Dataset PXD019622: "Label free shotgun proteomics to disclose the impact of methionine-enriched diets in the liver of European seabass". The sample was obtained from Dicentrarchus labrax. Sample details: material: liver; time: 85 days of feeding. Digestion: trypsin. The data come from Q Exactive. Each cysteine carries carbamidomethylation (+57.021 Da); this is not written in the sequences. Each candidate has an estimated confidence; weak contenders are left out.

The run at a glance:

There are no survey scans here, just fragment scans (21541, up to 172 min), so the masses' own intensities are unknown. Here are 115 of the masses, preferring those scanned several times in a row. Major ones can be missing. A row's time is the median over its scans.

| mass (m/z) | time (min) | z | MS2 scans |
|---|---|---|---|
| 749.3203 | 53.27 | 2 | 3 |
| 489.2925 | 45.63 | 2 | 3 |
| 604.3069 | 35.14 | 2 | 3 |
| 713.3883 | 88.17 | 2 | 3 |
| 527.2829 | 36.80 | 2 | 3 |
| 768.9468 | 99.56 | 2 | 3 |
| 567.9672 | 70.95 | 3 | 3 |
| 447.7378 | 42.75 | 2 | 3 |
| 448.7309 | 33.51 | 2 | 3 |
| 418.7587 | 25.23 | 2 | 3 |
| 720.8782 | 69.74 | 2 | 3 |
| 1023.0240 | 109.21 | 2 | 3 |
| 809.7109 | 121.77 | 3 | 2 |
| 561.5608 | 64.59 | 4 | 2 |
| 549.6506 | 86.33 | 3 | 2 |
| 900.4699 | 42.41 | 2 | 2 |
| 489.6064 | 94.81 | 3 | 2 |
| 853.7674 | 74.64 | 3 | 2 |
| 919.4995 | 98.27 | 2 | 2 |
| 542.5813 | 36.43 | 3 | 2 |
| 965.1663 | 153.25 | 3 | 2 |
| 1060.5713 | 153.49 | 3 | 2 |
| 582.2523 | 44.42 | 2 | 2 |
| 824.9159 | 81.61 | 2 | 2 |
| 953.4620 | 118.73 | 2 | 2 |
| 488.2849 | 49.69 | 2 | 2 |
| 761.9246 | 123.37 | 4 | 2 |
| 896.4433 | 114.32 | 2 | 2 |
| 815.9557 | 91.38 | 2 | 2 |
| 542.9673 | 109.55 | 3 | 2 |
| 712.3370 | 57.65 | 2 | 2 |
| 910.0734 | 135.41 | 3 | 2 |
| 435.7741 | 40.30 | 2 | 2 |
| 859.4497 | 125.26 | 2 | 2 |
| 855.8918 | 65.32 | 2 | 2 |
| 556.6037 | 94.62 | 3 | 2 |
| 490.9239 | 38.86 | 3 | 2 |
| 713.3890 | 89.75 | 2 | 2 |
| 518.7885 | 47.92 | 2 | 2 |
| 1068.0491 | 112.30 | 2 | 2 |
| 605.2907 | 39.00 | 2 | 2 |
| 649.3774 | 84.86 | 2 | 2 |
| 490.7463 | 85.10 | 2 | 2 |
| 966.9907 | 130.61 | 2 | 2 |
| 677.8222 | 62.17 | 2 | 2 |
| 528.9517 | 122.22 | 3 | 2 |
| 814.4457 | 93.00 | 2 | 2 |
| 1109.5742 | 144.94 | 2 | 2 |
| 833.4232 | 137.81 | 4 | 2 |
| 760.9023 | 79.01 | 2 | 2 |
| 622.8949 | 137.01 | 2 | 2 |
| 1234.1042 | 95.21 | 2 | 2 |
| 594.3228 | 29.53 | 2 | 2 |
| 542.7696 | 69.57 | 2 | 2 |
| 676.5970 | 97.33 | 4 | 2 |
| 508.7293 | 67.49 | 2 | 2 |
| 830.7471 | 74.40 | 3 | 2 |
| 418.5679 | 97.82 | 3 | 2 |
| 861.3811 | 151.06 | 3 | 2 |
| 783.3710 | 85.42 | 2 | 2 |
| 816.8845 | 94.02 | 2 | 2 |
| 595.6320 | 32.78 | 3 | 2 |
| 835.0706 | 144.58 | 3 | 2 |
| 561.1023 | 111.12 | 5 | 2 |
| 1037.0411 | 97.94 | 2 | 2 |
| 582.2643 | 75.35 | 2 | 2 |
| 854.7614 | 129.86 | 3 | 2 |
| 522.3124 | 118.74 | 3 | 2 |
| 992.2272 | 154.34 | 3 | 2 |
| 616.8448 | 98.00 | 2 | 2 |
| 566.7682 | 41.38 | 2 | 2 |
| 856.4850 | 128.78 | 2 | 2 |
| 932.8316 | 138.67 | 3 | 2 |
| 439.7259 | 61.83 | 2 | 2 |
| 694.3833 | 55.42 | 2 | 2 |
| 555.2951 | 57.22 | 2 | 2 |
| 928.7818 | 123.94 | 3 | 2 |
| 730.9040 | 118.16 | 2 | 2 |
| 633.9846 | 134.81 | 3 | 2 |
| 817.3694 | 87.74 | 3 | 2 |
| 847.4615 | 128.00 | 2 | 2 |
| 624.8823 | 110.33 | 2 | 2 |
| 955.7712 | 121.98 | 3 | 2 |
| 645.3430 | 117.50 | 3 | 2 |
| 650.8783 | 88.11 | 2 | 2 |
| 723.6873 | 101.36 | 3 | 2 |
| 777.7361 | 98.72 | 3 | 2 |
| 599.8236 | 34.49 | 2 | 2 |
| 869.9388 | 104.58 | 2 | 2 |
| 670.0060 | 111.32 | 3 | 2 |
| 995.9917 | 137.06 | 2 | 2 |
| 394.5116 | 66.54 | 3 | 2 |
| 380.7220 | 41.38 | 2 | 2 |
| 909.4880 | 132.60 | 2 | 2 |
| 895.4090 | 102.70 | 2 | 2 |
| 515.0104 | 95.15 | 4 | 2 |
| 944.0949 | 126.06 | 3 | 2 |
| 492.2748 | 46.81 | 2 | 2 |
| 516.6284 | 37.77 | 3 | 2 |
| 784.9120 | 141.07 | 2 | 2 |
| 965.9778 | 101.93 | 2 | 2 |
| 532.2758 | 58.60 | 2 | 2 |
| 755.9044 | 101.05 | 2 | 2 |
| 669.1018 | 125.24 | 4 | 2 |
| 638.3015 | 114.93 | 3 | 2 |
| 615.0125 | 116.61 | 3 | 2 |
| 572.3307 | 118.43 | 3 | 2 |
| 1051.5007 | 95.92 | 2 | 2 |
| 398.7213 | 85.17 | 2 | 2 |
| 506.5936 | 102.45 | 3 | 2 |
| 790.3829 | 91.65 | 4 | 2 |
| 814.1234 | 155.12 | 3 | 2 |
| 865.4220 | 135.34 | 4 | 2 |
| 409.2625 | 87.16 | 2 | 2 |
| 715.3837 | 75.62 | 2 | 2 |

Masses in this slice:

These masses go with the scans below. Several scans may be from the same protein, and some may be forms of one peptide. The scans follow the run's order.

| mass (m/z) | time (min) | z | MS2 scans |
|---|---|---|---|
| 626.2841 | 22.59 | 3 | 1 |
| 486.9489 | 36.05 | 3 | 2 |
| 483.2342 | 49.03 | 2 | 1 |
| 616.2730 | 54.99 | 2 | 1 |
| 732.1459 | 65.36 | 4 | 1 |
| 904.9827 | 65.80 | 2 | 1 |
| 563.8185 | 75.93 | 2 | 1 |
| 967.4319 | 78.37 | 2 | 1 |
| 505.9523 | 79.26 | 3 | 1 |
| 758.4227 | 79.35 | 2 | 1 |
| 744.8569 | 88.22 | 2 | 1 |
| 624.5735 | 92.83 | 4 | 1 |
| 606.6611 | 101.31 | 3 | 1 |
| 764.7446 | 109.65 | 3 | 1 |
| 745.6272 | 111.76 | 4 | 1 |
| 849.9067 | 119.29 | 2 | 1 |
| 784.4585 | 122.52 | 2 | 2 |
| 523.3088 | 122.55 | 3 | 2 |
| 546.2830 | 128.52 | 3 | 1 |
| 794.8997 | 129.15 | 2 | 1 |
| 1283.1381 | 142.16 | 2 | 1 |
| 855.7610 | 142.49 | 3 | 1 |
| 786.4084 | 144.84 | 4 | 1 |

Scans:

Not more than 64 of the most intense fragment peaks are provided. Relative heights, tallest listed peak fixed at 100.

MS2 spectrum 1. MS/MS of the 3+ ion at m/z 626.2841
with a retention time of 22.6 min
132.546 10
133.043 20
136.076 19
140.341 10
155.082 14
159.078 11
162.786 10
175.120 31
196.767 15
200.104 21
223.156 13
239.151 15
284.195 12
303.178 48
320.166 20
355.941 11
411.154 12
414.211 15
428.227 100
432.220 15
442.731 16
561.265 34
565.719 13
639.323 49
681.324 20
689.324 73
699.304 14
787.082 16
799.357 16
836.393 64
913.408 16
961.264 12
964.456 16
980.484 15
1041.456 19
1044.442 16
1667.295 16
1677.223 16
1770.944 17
Fragment ions: 133.043 imm(C(cam)), 175.120 y1+, 239.151 b2-NH3+, 303.178 y2+, 320.166 b6++, 414.211 y3-H2O+, 428.227 b4+, 432.220 y3+, 561.265 y4+, 639.323 b6+, 689.324 y5+, 799.357 b7+, 836.393 y6+, 964.456 y7+, 1041.456 b9+
Suggested sequence: VRGDPNCNQFQEEQR 99%
Source protein: Insulin-like growth factor binding protein 2b (LOC127365606, A0A8C4IEX0)

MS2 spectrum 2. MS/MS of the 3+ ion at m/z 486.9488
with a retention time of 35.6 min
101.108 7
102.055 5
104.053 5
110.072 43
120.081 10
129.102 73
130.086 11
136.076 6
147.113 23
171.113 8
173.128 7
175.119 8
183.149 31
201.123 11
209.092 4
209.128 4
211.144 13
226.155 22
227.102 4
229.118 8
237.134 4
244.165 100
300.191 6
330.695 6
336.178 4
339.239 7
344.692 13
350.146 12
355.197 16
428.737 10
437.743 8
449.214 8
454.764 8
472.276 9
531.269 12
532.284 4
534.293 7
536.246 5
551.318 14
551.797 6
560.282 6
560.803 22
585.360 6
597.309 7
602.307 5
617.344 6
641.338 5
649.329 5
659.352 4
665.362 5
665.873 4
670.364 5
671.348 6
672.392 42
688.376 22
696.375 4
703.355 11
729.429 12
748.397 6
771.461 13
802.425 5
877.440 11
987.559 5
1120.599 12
Fragment ions: 101.108 a1+, 102.055 imm(E), 110.072 imm(H), 129.102 y1-H2O+, 130.086 y1-NH3+, 147.113 y1+, 173.128 int SI-CO, 183.149 int PL-CO, 201.123 int SI, 209.092 int EP-H2O, 209.128 b2-NH3+, 211.144 int PL, 226.155 b2+, 227.102 int EP, 229.118 int VE, 237.134 int HV, 244.165 y2+, 300.191 int VSI, 336.178 b6-NH3++, 339.239 b3+, 344.692 b6++, 350.146 int PDH, 355.197 y3-H2O+, 428.737 b8-H2O++, 437.743 b8++, 449.214 int PDHV, 454.764 y8++, 472.276 y4+, 534.293 b5-NH3+, 536.246 int PDHVS, 551.318 b5+, 551.797 y10-H2O++, 560.282 int PLPDH, 560.803 y10++, 585.360 y5+, 617.344 y11++, 649.329 int PDHVSI, 659.352 int PLPDHV, 665.873 y12++, 670.364 b6-H2O+, 671.348 b6-NH3+, 672.392 y6+, 688.376 b6+, 771.461 y7+, 987.559 b9+, 1120.599 y10+
Suggested sequence: KPLPDHVSIVEPK 99%
Source protein: DNA-(apurinic or apyrimidinic site) lyase (rps3, A0A8P4KTQ9)

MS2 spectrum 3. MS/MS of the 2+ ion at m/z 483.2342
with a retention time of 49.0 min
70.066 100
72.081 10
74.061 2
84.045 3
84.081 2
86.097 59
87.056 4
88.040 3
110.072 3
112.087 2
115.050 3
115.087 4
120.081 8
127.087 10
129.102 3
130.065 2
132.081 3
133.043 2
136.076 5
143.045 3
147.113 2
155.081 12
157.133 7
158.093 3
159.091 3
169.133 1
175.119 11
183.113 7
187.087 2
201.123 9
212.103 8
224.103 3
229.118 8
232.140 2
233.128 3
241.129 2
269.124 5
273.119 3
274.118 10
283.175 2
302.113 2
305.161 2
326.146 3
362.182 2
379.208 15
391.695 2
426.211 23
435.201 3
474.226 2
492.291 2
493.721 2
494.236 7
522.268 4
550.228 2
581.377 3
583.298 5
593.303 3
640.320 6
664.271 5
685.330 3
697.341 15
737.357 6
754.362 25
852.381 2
Fragment ions: 70.066 imm(P), 87.056 a2+, 112.087 imm(R-NH3), 115.050 b2+, 120.081 imm(F), 127.087 int GP-CO, 155.081 int GP, 158.093 y1-NH3+, 175.119 y1+, 212.103 b3+, 241.129 a4+, 269.124 b4+, 305.161 y2-NH3+, 326.146 b5+, 362.182 y3-NH3+, 379.208 y3+, 426.211 y9++, 474.226 parent-H2O++, 583.298 y5+, 640.320 y6+, 697.341 y7+, 754.362 y8+
Suggested sequence: GGPGGGGFGFR 99%
Source protein: Eukaryotic translation initiation factor 4H (eif4h, A0A8P4KRR1)

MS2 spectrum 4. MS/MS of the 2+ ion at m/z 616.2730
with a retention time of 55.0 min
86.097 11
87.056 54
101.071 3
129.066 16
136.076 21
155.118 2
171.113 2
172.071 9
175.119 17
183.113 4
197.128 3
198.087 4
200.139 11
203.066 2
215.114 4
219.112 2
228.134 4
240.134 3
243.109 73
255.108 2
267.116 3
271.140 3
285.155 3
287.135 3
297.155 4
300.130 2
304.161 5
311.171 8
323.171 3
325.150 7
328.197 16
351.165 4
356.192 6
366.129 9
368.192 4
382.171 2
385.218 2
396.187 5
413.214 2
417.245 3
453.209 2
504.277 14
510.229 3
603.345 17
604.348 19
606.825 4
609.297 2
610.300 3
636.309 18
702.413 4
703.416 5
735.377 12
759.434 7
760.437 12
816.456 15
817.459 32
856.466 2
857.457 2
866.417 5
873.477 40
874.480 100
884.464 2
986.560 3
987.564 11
Fragment ions: 136.076 imm(Y), 175.119 y1+, 203.066 b2+, 366.129 b3+, 368.192 y7++, 636.309 y6+, 735.377 y7+, 866.417 y8+
Suggested sequence: SDYMVGSYGPR 60% or something unlisted 40%
Source protein: Rho GDP-dissociation inhibitor 1 (arhgdia, A0A8C4IQL6), if the peptide is right

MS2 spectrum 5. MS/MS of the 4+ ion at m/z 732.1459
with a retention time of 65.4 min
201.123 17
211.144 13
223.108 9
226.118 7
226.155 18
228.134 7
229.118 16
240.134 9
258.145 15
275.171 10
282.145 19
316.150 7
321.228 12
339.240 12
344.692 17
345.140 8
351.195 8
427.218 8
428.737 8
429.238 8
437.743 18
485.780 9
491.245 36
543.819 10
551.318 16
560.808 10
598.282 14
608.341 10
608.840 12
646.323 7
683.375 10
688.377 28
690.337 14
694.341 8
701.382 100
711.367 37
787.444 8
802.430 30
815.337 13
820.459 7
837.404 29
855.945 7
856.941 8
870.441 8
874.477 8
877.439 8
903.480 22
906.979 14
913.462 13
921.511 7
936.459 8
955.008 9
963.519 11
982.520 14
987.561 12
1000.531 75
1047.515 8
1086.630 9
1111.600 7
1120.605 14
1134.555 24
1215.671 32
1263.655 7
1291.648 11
Against scan 2, this peptide measures about 1466.73 Da heavier. The peaks in common include scan 2's b2+, b3+, b5+, b6+, b6++, b8++ and b9+.
Fragment ions: 201.123 int SI, 211.144 int PL, 226.155 b2+, 228.134 int NL, 229.118 int VE, 258.145 y2-NH3+, 275.171 y2+, 321.228 b3-H2O+, 339.240 b3+, 344.692 b6++, 345.140 int SEQ, 351.195 y6++, 427.218 int PISE, 428.737 b8-H2O++, 429.238 b8-H2O++ iso1, 437.743 b8++, 491.245 y4+, 543.819 b10++, 551.318 b5+, 598.282 int PKEEN, 608.341 b11++, 608.840 b11++ iso1, 683.375 y6-H2O+, 688.377 b6+, 701.382 y6+, 711.367 int PKEENL, 787.444 b7+, 802.430 y7+, 855.945 y15++, 874.477 b8+, 903.480 y8+, 906.979 b16++, 955.008 b17-NH3++, 963.519 b17++, 982.520 y9-H2O+, 987.561 b9+, 1000.531 y9+, 1086.630 b10+, 1215.671 b11+
Suggested sequence: KPLPDHVSIVEPKEENLPTTPISEQK 99%
Source protein: DNA-(apurinic or apyrimidinic site) lyase (rps3, A0A8P4KTQ9)

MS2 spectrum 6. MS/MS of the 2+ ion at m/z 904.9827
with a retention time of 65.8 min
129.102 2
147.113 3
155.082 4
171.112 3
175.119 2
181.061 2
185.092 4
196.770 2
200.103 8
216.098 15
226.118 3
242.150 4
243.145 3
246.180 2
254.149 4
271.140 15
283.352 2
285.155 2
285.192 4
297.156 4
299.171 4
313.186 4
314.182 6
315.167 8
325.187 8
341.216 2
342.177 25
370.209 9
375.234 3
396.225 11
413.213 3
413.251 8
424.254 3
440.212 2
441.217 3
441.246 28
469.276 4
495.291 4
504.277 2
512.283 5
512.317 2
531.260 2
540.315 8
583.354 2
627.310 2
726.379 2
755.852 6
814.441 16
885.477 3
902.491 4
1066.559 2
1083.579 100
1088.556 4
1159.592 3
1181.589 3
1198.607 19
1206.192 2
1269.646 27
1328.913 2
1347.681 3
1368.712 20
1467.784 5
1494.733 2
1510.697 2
Fragment ions: 171.112 int AV, 175.119 y1+, 200.103 b3+, 242.150 int AAV, 243.145 a4+, 271.140 b4+, 285.155 int AAAA, 313.186 int AAAV, 314.182 a5+, 341.216 int AAVV, 342.177 b5+, 375.234 y3+, 413.251 a6+, 440.212 int PNVE, 441.246 b6+, 504.277 y4+, 512.317 a7+, 540.315 b7+, 726.379 b9+, 814.441 y7+, 885.477 y8+, 1066.559 y10-NH3+, 1083.579 y10+, 1181.589 y11-NH3+, 1198.607 y11+, 1269.646 y12+, 1368.712 y13+, 1467.784 y14+
Suggested sequence: GAAAAVVADPTAPNVEVTR 99%
Source protein: Rho GDP-dissociation inhibitor 1 (arhgdia, A0A8C4IQL6)

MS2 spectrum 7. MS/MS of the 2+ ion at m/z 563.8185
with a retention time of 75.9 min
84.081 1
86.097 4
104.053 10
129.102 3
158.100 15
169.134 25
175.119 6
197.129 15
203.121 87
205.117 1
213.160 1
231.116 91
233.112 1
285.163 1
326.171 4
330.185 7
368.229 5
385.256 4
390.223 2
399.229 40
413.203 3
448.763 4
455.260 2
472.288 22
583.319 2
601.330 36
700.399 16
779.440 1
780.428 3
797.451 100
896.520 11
Fragment ions: 86.097 imm(L/I), 104.053 imm(M), 169.134 int VP-CO, 175.119 y1+, 197.129 int VP, 203.121 a2+, 231.116 b2+, 326.171 int PVE, 330.185 b3+, 368.229 y3-NH3+, 385.256 y3+, 390.223 y7-H2O++, 399.229 y7++, 413.203 int PVES, 448.763 y8++, 455.260 y4-NH3+, 472.288 y4+, 583.319 y5-H2O+, 601.330 y5+, 700.399 y6+, 779.440 y7-H2O+, 780.428 y7-NH3+, 797.451 y7+, 896.520 y8+
Suggested sequence: MVVPVESPLR 99%
Source protein: Cytochrome c oxidase subunit 2 (COX2, A0A0A7BWW5)

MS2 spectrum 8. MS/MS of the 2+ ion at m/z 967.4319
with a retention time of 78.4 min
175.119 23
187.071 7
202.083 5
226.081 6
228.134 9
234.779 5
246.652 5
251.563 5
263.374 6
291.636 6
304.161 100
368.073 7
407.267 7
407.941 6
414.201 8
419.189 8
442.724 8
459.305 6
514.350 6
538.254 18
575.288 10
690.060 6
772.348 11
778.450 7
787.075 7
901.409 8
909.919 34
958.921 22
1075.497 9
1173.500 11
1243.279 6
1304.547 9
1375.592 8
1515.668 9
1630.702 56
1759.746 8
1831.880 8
Fragment ions: 175.119 y1+, 187.071 b2+, 228.134 int LN, 304.161 y2+, 414.201 b4+, 419.189 y3+, 538.254 y8++, 575.288 y4+, 901.409 y15-NH3++, 909.919 y15++, 958.921 parent-NH3++, 1075.497 y8+, 1173.500 y9-NH3+, 1304.547 y10-NH3+, 1515.668 b13+, 1630.702 b14+, 1759.746 b15+
Suggested sequence: DALNQAMDEELERDER 99%
Source protein: Pyruvate dehydrogenase E1 component subunit beta (pdhb, A0A8P4KJZ4)

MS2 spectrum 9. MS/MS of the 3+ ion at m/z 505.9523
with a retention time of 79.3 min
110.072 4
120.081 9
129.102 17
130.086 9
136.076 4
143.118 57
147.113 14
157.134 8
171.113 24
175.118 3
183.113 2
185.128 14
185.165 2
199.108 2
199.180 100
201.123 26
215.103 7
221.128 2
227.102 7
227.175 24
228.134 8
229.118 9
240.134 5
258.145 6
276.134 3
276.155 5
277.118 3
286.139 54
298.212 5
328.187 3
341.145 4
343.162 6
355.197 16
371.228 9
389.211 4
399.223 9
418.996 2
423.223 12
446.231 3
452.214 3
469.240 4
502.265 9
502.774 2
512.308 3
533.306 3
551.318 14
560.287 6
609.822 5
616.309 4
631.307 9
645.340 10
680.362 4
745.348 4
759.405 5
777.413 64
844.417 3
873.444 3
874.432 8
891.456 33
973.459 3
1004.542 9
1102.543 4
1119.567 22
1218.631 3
Fragment ions: 120.081 imm(F), 129.102 y1-H2O+, 130.086 y1-NH3+, 143.118 int AV-CO, 147.113 y1+, 157.134 int IA-CO, 171.113 int AV, 185.128 int IA, 199.108 int PE-CO, 199.180 a2+, 201.123 int DI-CO, 215.103 int VD, 227.102 int PE, 227.175 b2+, 228.134 int IN, 229.118 int DI, 258.145 y2-H2O+, 276.155 y2+, 277.118 int FE, 286.139 int AVD, 298.212 b3+, 328.187 int VDI, 341.145 int NPE, 343.162 int DIN, 355.197 int PEK, 389.211 y6++, 399.223 int IAVD, 423.223 y3+, 446.231 y7++, 469.240 int NPEK, 502.265 int PEKF, 502.774 y8++, 512.308 b5+, 533.306 y4-H2O+, 551.318 y4+, 560.287 y9++, 609.822 y10++, 631.307 int PEKFE, 645.340 y11++, 680.362 y5+, 759.405 y6-H2O+, 777.413 y6+, 873.444 y7-H2O+, 874.432 y7-NH3+, 891.456 y7+, 1004.542 y8+, 1102.543 y9-NH3+, 1119.567 y9+, 1218.631 y10+
Suggested sequence: IIAVDINPEKFEK 99%
Source protein: Enoyl reductase (ER) domain-containing protein (LOC127357745, A0A8P4K828)

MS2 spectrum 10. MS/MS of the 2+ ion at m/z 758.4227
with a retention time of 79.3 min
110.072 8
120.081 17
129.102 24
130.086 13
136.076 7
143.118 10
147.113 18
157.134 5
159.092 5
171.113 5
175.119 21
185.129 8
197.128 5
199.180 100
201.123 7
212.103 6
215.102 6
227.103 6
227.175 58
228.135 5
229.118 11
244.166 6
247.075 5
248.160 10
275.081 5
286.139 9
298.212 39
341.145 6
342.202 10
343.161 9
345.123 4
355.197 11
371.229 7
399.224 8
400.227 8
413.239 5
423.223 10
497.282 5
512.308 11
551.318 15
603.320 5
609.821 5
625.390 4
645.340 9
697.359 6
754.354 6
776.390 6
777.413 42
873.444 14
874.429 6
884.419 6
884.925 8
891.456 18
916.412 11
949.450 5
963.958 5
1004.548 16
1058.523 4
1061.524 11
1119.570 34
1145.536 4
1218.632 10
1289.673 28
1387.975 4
The same neutral mass as scan 9, in a different charge state and at about the same time. Recurring here: that scan's y4+, y6+, y7+, y8+, y9+, y10+, y10++ and y11++.
Fragment ions: 120.081 imm(F), 129.102 y1-H2O+, 130.086 y1-NH3+, 143.118 int AV-CO, 147.113 y1+, 157.134 int IA-CO, 171.113 int AV, 185.129 int IA, 199.180 a2+, 201.123 int DI-CO, 212.103 int NP, 215.102 int VD, 227.103 int PE, 227.175 b2+, 228.135 int IN, 229.118 int DI, 286.139 int AVD, 298.212 b3+, 341.145 int NPE, 343.161 int DIN, 355.197 int PEK, 399.224 int IAVD, 423.223 y3+, 512.308 b5+, 551.318 y4+, 609.821 y10++, 625.390 b6+, 645.340 y11++, 777.413 y6+, 873.444 y7-H2O+, 874.429 y7-NH3+, 891.456 y7+, 1004.548 y8+, 1119.570 y9+, 1218.632 y10+, 1289.673 y11+
Suggested sequence: IIAVDINPEKFEK 99%
Source protein: Enoyl reductase (ER) domain-containing protein (LOC127357745, A0A8P4K828)

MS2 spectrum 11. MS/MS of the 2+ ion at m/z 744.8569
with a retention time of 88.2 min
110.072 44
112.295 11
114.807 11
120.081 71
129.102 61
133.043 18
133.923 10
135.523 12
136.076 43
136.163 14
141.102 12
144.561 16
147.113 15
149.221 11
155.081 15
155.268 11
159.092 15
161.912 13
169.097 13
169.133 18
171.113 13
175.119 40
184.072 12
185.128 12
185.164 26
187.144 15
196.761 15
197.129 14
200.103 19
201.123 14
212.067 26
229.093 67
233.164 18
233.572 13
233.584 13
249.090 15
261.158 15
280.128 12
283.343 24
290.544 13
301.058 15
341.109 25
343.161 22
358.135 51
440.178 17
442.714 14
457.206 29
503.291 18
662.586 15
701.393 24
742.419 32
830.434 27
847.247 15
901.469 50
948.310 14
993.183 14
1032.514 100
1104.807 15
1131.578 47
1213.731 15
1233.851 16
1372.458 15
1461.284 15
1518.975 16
Fragment ions: 175.119 y1+, 212.067 b2-NH3+, 229.093 b2+, 341.109 b3-NH3+, 343.161 int NEV, 358.135 b3+, 440.178 b4-NH3+, 457.206 b4+, 701.393 y6+, 830.434 y7+, 901.469 y8+, 1032.514 y9+, 1131.578 y10+
Suggested sequence: NNEVMAELNEVAR 99%
Source protein: Interferon regulatory factor 2-binding protein 1 (LOC127364205, A0A8C4E846)

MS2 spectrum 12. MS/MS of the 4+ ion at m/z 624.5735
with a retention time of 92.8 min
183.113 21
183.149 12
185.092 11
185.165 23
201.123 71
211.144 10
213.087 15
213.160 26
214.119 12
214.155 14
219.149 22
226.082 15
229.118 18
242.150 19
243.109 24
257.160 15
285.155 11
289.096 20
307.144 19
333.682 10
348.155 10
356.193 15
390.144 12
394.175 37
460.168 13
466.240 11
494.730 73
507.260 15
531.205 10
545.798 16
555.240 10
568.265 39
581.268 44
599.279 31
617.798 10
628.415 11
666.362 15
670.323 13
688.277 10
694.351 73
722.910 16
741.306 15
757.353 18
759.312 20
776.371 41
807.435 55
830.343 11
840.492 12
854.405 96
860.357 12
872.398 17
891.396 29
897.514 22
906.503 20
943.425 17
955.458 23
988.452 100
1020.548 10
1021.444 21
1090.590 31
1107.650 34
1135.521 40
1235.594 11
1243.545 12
Fragment ions: 185.092 int PD-CO, 185.165 int IV-CO, 201.123 a2+, 213.087 int PD, 213.160 int IV, 214.119 int VN, 214.155 int QL-CO, 229.118 b2+, 242.150 int QL, 243.109 int NQ, 307.144 y2+, 356.193 int NQL, 466.240 int THNI, 494.730 y8++, 568.265 y9++, 581.268 b5+, 617.798 y10++, 694.351 b6+, 776.371 y6+, 807.435 b7+, 891.396 y7+, 906.503 b8+, 988.452 y8+, 1020.548 b9+, 1135.521 y9+
Suggested sequence: IDTHNIIVNQLVFPDSERPCK 99%
Source protein: Guided entry of tail-anchored proteins factor 3, ATPase (ASNA1, A0A8C4FFK8)
Another precursor seems to contribute: EVASEGDALVAGGVCQTPSYLSCK [z=4] - 394.175 y3+, 507.260 y4+, 670.323 y5+, 688.277 b7+, 757.353 y6+, 759.312 b8+, 854.405 y7+, 872.398 b9+, 955.458 y8+, 1243.545 y10+

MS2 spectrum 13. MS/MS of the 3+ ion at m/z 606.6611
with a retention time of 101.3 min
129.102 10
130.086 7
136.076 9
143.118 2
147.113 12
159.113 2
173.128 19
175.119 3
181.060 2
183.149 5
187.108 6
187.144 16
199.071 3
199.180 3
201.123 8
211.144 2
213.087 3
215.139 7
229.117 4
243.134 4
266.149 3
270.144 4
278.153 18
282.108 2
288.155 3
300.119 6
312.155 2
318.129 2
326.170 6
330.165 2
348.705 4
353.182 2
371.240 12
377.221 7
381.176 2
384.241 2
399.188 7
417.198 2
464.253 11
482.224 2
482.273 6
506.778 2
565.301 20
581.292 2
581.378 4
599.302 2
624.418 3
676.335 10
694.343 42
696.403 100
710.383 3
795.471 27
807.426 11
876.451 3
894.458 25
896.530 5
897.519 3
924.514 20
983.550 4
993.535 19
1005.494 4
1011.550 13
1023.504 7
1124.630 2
Fragment ions: 129.102 y1-H2O+, 130.086 y1-NH3+, 147.113 y1+, 159.113 int SV-CO, 173.128 int SI-CO, 183.149 int PL-CO, 187.108 int SV, 187.144 a2+, 201.123 int SI, 211.144 int PL, 215.139 b2+, 229.117 int LD, 243.134 int IE, 270.144 int TSV-H2O, 278.153 y2+, 288.155 int TSV, 300.119 int ETS-H2O, 312.155 int ESI-H2O, 318.129 int ETS, 326.170 int PLD, 330.165 int ESI, 348.705 b6++, 371.240 b3+, 377.221 y3+, 417.198 int ETSV, 464.253 y4+, 482.273 int RPLD, 565.301 y5+, 581.378 b5+, 676.335 y6-H2O+, 694.343 y6+, 696.403 b6+, 795.471 b7+, 807.426 y7+, 876.451 y8-H2O+, 894.458 y8+, 924.514 b8+, 983.550 a9+, 993.535 b9-H2O+, 1005.494 y9-H2O+, 1011.550 b9+, 1023.504 y9+, 1124.630 b10+
Suggested sequence: TIRPLDVESIETSVMK 99%
Source protein: Pyruvate dehydrogenase E1 component subunit beta (pdhb, A0A8P4KJZ4)

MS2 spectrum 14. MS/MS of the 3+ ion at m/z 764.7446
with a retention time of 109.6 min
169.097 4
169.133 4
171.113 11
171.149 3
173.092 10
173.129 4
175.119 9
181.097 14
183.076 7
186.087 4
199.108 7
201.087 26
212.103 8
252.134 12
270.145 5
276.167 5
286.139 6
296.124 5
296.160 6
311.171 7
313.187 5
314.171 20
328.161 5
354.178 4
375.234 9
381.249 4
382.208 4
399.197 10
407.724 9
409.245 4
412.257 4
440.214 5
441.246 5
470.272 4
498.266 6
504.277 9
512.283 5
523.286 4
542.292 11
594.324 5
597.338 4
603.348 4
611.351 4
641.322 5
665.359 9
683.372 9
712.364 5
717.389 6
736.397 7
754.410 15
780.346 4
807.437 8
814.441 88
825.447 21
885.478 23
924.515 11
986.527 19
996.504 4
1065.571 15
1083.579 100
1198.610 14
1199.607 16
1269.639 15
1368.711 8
Relative to scan 6, this peptide measures about 483.26 Da heavier. Recurring here: that scan's y3+, y4+, y7+, y8+, y10+, y11+, y12+ and y13+. Shifted by that mass: that scan's b3+ to 683.372 (b8+ here), b4+ to 754.410 (b9+ here), b5+ to 825.447 (b10+ here), b6+ to 924.515 (b11+ here).
Fragment ions: 169.097 int AP, 171.113 int LG, 173.092 a2+, 175.119 y1+, 181.097 int PT-H2O, 183.076 b2-H2O+, 186.087 int GGA, 199.108 int PT, 201.087 b2+, 212.103 int PN, 252.134 int PTA-H2O, 270.145 int PTA, 276.167 y2+, 286.139 int VAD, 296.160 b3-H2O+, 311.171 int PNV, 313.187 int AAAV, 314.171 b3+, 375.234 y3+, 382.208 int APNV, 407.724 y7++, 409.245 b4-H2O+, 440.214 int PNVE, 504.277 y4+, 523.286 b6-H2O+, 542.292 y10++, 594.324 b7-H2O+, 603.348 y5+, 665.359 b8-H2O+, 683.372 b8+, 717.389 y6+, 736.397 b9-H2O+, 754.410 b9+, 807.437 b10-H2O+, 814.441 y7+, 825.447 b10+, 885.478 y8+, 924.515 b11+, 986.527 y9+, 1065.571 y10-H2O+, 1083.579 y10+, 1198.610 y11+, 1199.607 y11+ iso1, 1269.639 y12+, 1368.711 y13+
Suggested sequence: EALLGGAAAAVVADPTAPNVEVTR 99%
Source protein: Rho GDP-dissociation inhibitor 1 (arhgdia, A0A8C4IQL6)

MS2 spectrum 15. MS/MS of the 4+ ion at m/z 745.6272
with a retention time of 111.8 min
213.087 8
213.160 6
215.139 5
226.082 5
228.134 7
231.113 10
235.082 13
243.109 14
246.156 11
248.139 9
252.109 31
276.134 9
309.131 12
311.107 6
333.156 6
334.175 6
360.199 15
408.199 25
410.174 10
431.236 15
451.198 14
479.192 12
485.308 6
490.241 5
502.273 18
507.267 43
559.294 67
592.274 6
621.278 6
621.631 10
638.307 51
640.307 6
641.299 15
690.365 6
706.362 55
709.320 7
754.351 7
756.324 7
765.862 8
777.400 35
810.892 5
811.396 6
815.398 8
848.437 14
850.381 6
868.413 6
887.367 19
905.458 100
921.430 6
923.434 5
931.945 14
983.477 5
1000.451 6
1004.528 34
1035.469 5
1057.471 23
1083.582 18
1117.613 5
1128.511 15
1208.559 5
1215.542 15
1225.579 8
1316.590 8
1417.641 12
Fragment ions: 213.087 int PD, 213.160 int LV, 215.139 int TI, 228.134 int IN, 235.082 b2-NH3+, 243.109 int NQ, 252.109 b2+, 276.134 int AFG, 309.131 b3+, 360.199 y3+, 408.199 b4+, 431.236 y4+, 490.241 b5-NH3+, 502.273 y5+, 507.267 b5+, 559.294 y6+, 621.278 b6-NH3+, 621.631 b17+++, 638.307 b6+, 706.362 y7+, 754.351 b14++, 777.400 y8+, 810.892 b15++, 811.396 b15++ iso1, 848.437 y9+, 850.381 b8+, 905.458 y10+, 921.430 b9+, 923.434 b17-NH3++, 931.945 b17++, 1004.528 y11+, 1035.469 b10+, 1117.613 y12+
Suggested sequence: NHGVVMPDANKENTINQLVGAAFGAAGQR 50% or NHGVVMPDANKENTLNQLVGAAFGAAGQR 50%
Source protein: Methylmalonate-semialdehyde/malonate-semialdehyde dehydrogenase [acylating], mitochondrial (A0A8C4EXU7)

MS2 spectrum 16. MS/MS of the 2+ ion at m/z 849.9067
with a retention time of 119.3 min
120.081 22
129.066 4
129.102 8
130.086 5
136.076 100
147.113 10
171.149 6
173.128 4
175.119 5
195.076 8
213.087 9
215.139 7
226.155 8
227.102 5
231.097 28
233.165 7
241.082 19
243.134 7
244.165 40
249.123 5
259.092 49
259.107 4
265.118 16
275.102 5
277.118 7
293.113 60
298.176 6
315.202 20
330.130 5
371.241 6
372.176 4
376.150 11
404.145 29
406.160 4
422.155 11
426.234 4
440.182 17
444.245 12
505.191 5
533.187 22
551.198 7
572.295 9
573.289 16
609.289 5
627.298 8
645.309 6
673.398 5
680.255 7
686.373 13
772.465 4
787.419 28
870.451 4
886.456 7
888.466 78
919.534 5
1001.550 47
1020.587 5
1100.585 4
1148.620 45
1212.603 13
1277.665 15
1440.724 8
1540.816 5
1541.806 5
Fragment ions: 120.081 imm(F), 129.102 y1-H2O+, 130.086 y1-NH3+, 136.076 imm(Y), 147.113 y1+, 215.139 int LT, 226.155 y2-H2O+, 231.097 a2+, 241.082 b2-H2O+, 243.134 int LE, 244.165 y2+, 249.123 int EF-CO, 259.092 b2+, 259.107 int EF-H2O, 265.118 int EY-CO, 275.102 int EY-H2O, 277.118 int EF, 293.113 int EY, 298.176 y3-NH3+, 315.202 y3+, 330.130 int EEA, 372.176 int LEE, 404.145 b3-H2O+, 422.155 b3+, 426.234 y4-H2O+, 440.182 int YEF, 444.245 y4+, 533.187 b4-H2O+, 551.198 b4+, 573.289 y5+, 680.255 b5-H2O+, 686.373 y6+, 787.419 y7+, 870.451 y8-H2O+, 888.466 y8+, 1001.550 y9+, 1148.620 y10+, 1277.665 y11+, 1440.724 y12+
Suggested sequence: EEYEFLTTLEEAPK 99%
Source protein: Rho GDP-dissociation inhibitor 1 (arhgdia, A0A8C4IQL6)

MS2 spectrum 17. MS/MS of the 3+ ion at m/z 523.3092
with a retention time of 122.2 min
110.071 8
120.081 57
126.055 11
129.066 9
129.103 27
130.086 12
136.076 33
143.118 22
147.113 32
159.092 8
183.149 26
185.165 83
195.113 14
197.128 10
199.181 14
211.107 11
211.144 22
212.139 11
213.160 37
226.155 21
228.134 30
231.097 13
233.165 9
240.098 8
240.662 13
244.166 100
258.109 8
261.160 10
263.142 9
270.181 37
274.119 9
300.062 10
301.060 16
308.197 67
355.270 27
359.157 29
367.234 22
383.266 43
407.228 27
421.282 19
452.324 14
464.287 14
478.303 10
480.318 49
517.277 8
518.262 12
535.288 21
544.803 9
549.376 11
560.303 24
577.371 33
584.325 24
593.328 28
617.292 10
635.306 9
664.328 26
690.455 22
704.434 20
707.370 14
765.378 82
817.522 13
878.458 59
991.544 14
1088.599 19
Fragment ions: 129.103 y1-H2O+, 130.086 y1-NH3+, 136.076 imm(Y), 147.113 y1+, 183.149 int IP-CO, 185.165 a2+, 195.113 int PP, 211.144 int IP, 213.160 b2+, 226.155 y2-H2O+, 231.097 int TE, 240.098 int EQ-H2O, 244.166 y2+, 258.109 int EQ, 270.181 b3+, 308.197 int IPP, 355.270 a4+, 359.157 int TEQ, 383.266 b4+, 407.228 y3+, 421.282 int IPPI, 452.324 a5+, 480.318 b5+, 517.277 y4-H2O+, 518.262 y4-NH3+, 535.288 y4+, 544.803 y9++, 549.376 a6+, 577.371 b6+, 584.325 y10-H2O++, 593.328 y10++, 664.328 y5+, 690.455 b7+, 765.378 y6+, 878.458 y7+, 991.544 y8+, 1088.599 y9+
Suggested sequence: VLGIPPILTEQYPK 99%
Source protein: Isochorismatase domain containing 2 (A0A8C4DFE2)

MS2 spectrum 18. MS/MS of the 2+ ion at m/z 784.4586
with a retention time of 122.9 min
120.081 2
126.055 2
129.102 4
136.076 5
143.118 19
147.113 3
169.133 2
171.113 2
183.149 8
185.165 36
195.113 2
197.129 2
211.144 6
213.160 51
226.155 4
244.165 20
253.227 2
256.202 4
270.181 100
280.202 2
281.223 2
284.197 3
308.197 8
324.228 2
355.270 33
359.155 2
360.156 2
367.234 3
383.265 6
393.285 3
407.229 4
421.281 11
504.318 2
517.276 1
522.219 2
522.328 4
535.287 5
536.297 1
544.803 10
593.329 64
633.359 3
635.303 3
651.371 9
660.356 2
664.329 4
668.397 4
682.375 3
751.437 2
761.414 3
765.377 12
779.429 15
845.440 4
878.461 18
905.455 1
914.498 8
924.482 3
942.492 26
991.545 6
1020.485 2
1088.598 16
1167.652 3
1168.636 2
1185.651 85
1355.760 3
The same neutral mass as scan 17, in a different charge state. Recurring here: that scan's y4+, y5+, y6+, y7+, y8+, y9+, y9++ and y10++.
Fragment ions: 129.102 y1-H2O+, 136.076 imm(Y), 143.118 int LG-CO, 147.113 y1+, 171.113 int LG, 183.149 int IP-CO, 185.165 a2+, 195.113 int PP, 211.144 int IP, 213.160 b2+, 226.155 y2-H2O+, 244.165 y2+, 270.181 b3+, 284.197 int LGI, 308.197 int IPP, 324.228 int PIL, 355.270 a4+, 359.155 int TEQ, 383.265 b4+, 407.229 y3+, 421.281 int IPPI, 517.276 y4-H2O+, 522.219 int TEQY, 522.328 int PPILT, 535.287 y4+, 544.803 y9++, 593.329 y10++, 651.371 int PPILTE, 664.329 y5+, 682.375 int PILTEQ, 765.377 y6+, 878.461 y7+, 991.545 y8+, 1088.598 y9+, 1185.651 y10+, 1355.760 y12+
Suggested sequence: VLGIPPILTEQYPK 99%
Source protein: Isochorismatase domain containing 2 (A0A8C4DFE2)

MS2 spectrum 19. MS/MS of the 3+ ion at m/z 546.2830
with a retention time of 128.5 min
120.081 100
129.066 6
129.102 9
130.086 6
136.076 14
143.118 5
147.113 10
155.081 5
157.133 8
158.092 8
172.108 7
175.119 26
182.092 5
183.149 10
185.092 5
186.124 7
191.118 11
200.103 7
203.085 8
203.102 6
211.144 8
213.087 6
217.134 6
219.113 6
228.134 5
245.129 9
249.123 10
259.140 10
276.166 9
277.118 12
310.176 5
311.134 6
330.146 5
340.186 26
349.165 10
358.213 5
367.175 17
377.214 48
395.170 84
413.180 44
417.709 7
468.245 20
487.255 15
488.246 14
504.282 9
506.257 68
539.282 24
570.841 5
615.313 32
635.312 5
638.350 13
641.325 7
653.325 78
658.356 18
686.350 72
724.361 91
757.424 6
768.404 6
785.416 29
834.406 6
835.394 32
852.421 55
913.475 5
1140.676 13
Fragment ions: 120.081 imm(F), 158.092 y1-NH3+, 172.108 int QA-CO, 175.119 y1+, 183.149 int PL-CO, 185.092 int TT-H2O, 191.118 int AF-CO, 200.103 int QA, 203.102 int TT, 211.144 int PL, 217.134 a2+, 219.113 int AF, 228.134 int VQ, 245.129 b2+, 249.123 int FE-CO, 259.140 y2-NH3+, 276.166 y2+, 277.118 int FE, 340.186 int PLE, 358.213 b3+, 377.214 y3+, 417.709 y7-H2O++, 468.245 int PLEQ, 487.255 b4+, 488.246 y4-H2O+, 506.257 y4+, 539.282 int PLEQA, 615.313 b5+, 635.312 y5-H2O+, 638.350 int PLEQAV, 653.325 y5+, 658.356 a6+, 686.350 b6+, 724.361 y6+, 757.424 a7+, 785.416 b7+, 834.406 y7-H2O+, 835.394 y7-NH3+, 852.421 y7+, 913.475 b8+
Suggested sequence: FPLEQAVQAFETTR 99%
Source protein: Sorbitol dehydrogenase (sord, A0A8P4KBR3)

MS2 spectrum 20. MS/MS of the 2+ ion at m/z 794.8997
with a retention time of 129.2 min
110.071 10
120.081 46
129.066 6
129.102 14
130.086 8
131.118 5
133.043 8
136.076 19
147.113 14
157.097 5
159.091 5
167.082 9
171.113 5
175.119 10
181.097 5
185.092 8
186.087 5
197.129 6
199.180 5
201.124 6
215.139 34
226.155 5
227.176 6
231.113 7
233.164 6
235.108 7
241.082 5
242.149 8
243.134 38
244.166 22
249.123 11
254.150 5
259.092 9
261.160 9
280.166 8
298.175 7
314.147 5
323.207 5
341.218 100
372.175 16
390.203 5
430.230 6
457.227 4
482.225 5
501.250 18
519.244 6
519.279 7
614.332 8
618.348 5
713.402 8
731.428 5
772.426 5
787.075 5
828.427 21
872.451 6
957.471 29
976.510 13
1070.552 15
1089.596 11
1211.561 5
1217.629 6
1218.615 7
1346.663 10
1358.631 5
Fragment ions: 120.081 imm(F), 129.102 y1-H2O+, 130.086 y1-NH3+, 133.043 imm(C(cam)), 147.113 y1+, 215.139 a2+, 226.155 y2-H2O+, 233.164 int FL-CO, 241.082 int EE-H2O, 243.134 b2+, 244.166 y2+, 259.092 int EE, 261.160 int FL, 323.207 y3-H2O+, 341.218 y3+, 372.175 b3+, 390.203 int EFL, 457.227 int LEDV, 501.250 y4+, 519.244 b4+, 614.332 y5+, 713.402 y6+, 828.427 y7+, 957.471 y8+, 1070.552 y9+, 1217.629 y10+, 1346.663 y11+
Suggested sequence: IEEFLEDVLCPPK 99%
Source protein: Chloride intracellular channel protein (clic4, A0A8C4DGH1)

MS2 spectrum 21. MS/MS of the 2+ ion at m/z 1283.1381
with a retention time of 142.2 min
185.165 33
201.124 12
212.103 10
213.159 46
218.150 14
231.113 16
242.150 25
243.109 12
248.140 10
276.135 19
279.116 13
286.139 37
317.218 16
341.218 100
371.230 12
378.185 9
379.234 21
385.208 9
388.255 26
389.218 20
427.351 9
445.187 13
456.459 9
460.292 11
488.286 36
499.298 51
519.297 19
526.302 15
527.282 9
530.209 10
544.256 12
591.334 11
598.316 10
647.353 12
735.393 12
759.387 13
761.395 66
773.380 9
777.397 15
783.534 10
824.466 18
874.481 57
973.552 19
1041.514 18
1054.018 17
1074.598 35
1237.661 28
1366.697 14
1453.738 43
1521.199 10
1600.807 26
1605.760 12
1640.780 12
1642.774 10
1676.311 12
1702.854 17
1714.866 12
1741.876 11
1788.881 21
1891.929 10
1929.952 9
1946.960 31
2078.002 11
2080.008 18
Fragment ions: 185.165 a2+, 201.124 y2-NH3+, 213.159 b2+, 218.150 y2+, 242.150 int LQ, 243.109 int NQ, 248.140 int QF-CO, 276.135 int QF, 279.116 int FM, 317.218 y3+, 341.218 b3+, 371.230 y4-NH3+, 388.255 y4+, 389.218 int LQF, 445.187 int NQMA, 460.292 a4+, 488.286 b4+, 519.297 y5+, 647.353 y6+, 759.387 b7-H2O+, 761.395 y7+, 777.397 b7+, 874.481 y8+, 973.552 y9+, 1074.598 y10+, 1237.661 y11+, 1366.697 y12+, 1453.738 y13+, 1600.807 y14+, 1788.881 y16+, 1946.960 y18+, 2078.002 y19+
Suggested sequence: VLQFMGTSTFSEYTVINQMAVAK 99%
Source protein: Enoyl reductase (ER) domain-containing protein (LOC127357745, A0A8P4K828)

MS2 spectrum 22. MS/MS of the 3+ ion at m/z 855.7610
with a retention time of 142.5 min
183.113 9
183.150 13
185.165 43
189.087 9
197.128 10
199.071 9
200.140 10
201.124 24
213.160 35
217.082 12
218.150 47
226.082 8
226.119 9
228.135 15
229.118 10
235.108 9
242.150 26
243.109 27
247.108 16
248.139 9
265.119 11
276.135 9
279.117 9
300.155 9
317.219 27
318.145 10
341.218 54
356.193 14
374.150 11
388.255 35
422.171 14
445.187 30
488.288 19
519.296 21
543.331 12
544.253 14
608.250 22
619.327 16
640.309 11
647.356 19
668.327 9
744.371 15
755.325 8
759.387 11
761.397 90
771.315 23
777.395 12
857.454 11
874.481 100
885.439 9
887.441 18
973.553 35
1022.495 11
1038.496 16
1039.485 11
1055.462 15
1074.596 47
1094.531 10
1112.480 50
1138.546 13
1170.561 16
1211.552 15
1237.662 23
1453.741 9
The same neutral mass as scan 21, in a different charge state and at about the same time. Recurring here: scan 21's y5+, y6+, y7+, y8+, y9+, y10+, y11+ and y13+.
Fragment ions: 185.165 a2+, 189.087 int TS, 199.071 int SE-H2O, 200.140 y2-H2O+, 201.124 y2-NH3+, 213.160 b2+, 217.082 int SE, 218.150 y2+, 228.135 int IN, 235.108 int FS, 242.150 int LQ, 243.109 int NQ, 247.108 int YT-H2O, 248.139 int QF-CO, 265.119 int YT, 276.135 int QF, 279.117 int FM, 317.219 y3+, 341.218 b3+, 356.193 int INQ, 374.150 int NQM, 388.255 y4+, 445.187 int NQMA, 488.288 b4+, 519.296 y5+, 619.327 b5+, 647.356 y6+, 744.371 y7-NH3+, 759.387 b7-H2O+, 761.397 y7+, 777.395 b7+, 857.454 y8-NH3+, 874.481 y8+, 973.553 y9+, 1074.596 y10+, 1094.531 b10-H2O+, 1237.662 y11+, 1453.741 y13+
Suggested sequence: VLQFMGTSTFSEYTVINQMAVAK 99%
Source protein: Enoyl reductase (ER) domain-containing protein (LOC127357745, A0A8P4K828)

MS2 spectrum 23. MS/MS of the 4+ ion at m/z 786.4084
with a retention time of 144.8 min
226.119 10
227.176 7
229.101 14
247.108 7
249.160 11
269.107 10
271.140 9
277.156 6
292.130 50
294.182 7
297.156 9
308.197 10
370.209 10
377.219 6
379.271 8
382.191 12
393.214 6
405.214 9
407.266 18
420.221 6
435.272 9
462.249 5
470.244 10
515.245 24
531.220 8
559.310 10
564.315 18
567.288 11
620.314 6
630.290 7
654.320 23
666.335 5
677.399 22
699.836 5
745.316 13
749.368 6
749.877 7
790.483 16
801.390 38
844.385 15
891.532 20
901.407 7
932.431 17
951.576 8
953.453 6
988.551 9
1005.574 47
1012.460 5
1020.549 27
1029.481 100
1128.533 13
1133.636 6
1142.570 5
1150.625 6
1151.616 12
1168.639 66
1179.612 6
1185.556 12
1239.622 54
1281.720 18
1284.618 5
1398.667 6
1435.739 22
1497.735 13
Fragment ions: 229.101 int PM, 247.108 b2-H2O+, 271.140 int GVN, 294.182 int PVP, 308.197 int PIP, 370.209 int VGVN, 407.266 int VPIP, 420.221 y4+, 531.220 b4+, 567.288 y5+, 620.314 y11++, 630.290 b5+, 654.320 y6+, 699.836 b13++, 745.316 b6+, 749.368 b14++, 749.877 b14++ iso1, 801.390 y7+, 844.385 b7+, 901.407 b8+, 932.431 y8+, 1012.460 y9-NH3+, 1128.533 b10+, 1142.570 y10+, 1185.556 b11+, 1239.622 y11+, 1284.618 b12+, 1398.667 b13+, 1435.739 y13+, 1497.735 b14+
Suggested sequence: YTHEVDVGQVGVNVPIPVPLPMFSFTGSR 99%
Source protein: Methylmalonate-semialdehyde/malonate-semialdehyde dehydrogenase [acylating], mitochondrial (A0A8C4EXU7)

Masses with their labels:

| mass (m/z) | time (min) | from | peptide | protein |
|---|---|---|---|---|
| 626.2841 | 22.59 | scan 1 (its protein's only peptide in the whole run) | VRGDPNCNQFQEEQR | Insulin-like growth factor binding protein 2b (A0A8C4IEX0) (rests on one peptide) |
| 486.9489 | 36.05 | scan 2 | KPLPDHVSIVEPK | rps3 |
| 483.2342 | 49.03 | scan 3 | GGPGGGGFGFR | eif4h |
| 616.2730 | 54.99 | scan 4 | SDYMVGSYGPR (uncertain) | arhgdia, if the peptide is right |
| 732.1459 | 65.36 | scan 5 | KPLPDHVSIVEPKEENLPTTPISEQK | rps3 |
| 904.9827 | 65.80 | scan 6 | GAAAAVVADPTAPNVEVTR | arhgdia |
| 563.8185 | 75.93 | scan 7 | MVVPVESPLR | COX2 |
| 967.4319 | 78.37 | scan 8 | DALNQAMDEELERDER | pdhb |
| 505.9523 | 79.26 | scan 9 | IIAVDINPEKFEK | Enoyl reductase (ER) domain-containing protein (A0A8P4K828) |
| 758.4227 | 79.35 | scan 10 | IIAVDINPEKFEK | Enoyl reductase (ER) domain-containing protein (A0A8P4K828) |
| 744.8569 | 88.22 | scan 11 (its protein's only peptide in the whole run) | NNEVMAELNEVAR | Interferon regulatory factor 2-binding protein 1 (A0A8C4E846) (rests on one peptide) |
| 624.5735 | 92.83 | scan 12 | IDTHNIIVNQLVFPDSERPCK | ASNA1 |
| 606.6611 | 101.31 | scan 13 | TIRPLDVESIETSVMK | pdhb |
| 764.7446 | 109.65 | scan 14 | EALLGGAAAAVVADPTAPNVEVTR | arhgdia |
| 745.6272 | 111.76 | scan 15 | NHGVVMPDANKENTINQLVGAAFGAAGQR (I or L uncertain) | Methylmalonate-semialdehyde/malonate-semialdehyde dehydrogenase [acylating], mitochondrial (A0A8C4EXU7) |
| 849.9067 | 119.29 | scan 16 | EEYEFLTTLEEAPK | arhgdia |
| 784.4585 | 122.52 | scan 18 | VLGIPPILTEQYPK | Isochorismatase domain containing 2 (A0A8C4DFE2) |
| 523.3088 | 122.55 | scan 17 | VLGIPPILTEQYPK | Isochorismatase domain containing 2 (A0A8C4DFE2) |
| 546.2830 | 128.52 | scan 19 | FPLEQAVQAFETTR | sord |
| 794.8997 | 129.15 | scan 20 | IEEFLEDVLCPPK | clic4 |
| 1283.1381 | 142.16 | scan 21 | VLQFMGTSTFSEYTVINQMAVAK | Enoyl reductase (ER) domain-containing protein (A0A8P4K828) |
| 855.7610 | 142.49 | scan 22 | VLQFMGTSTFSEYTVINQMAVAK | Enoyl reductase (ER) domain-containing protein (A0A8P4K828) |
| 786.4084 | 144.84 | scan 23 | YTHEVDVGQVGVNVPIPVPLPMFSFTGSR | Methylmalonate-semialdehyde/malonate-semialdehyde dehydrogenase [acylating], mitochondrial (A0A8C4EXU7) |

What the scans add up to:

- Scans 2 and 5: 2 peptides of DNA-(apurinic or apyrimidinic site) lyase (rps3, A0A8P4KTQ9). These scans cover residues 202-227 of its 245 residues.
- Scans 6, 14 and 16: 3 peptides of Rho GDP-dissociation inhibitor 1 (arhgdia, A0A8C4IQL6). These scans cover residues 63-86 and 167-180 of its 217 residues. Scan 4 may belong here too.
- Scans 8 and 13: 2 peptides of Pyruvate dehydrogenase E1 component subunit beta (pdhb, A0A8P4KJZ4). These scans cover residues 38-53 and 271-286 of its 360 residues.
- Scans 9, 10, 21 and 22: 2 peptides of Enoyl reductase (ER) domain-containing protein (LOC127357745, A0A8P4K828). These scans cover residues 139-161 and 221-233 of its 378 residues.
- Scans 15 and 23: 2 peptides of Methylmalonate-semialdehyde/malonate-semialdehyde dehydrogenase [acylating], mitochondrial (A0A8C4EXU7). These scans cover residues 284-312 and 456-484 of its 531 residues.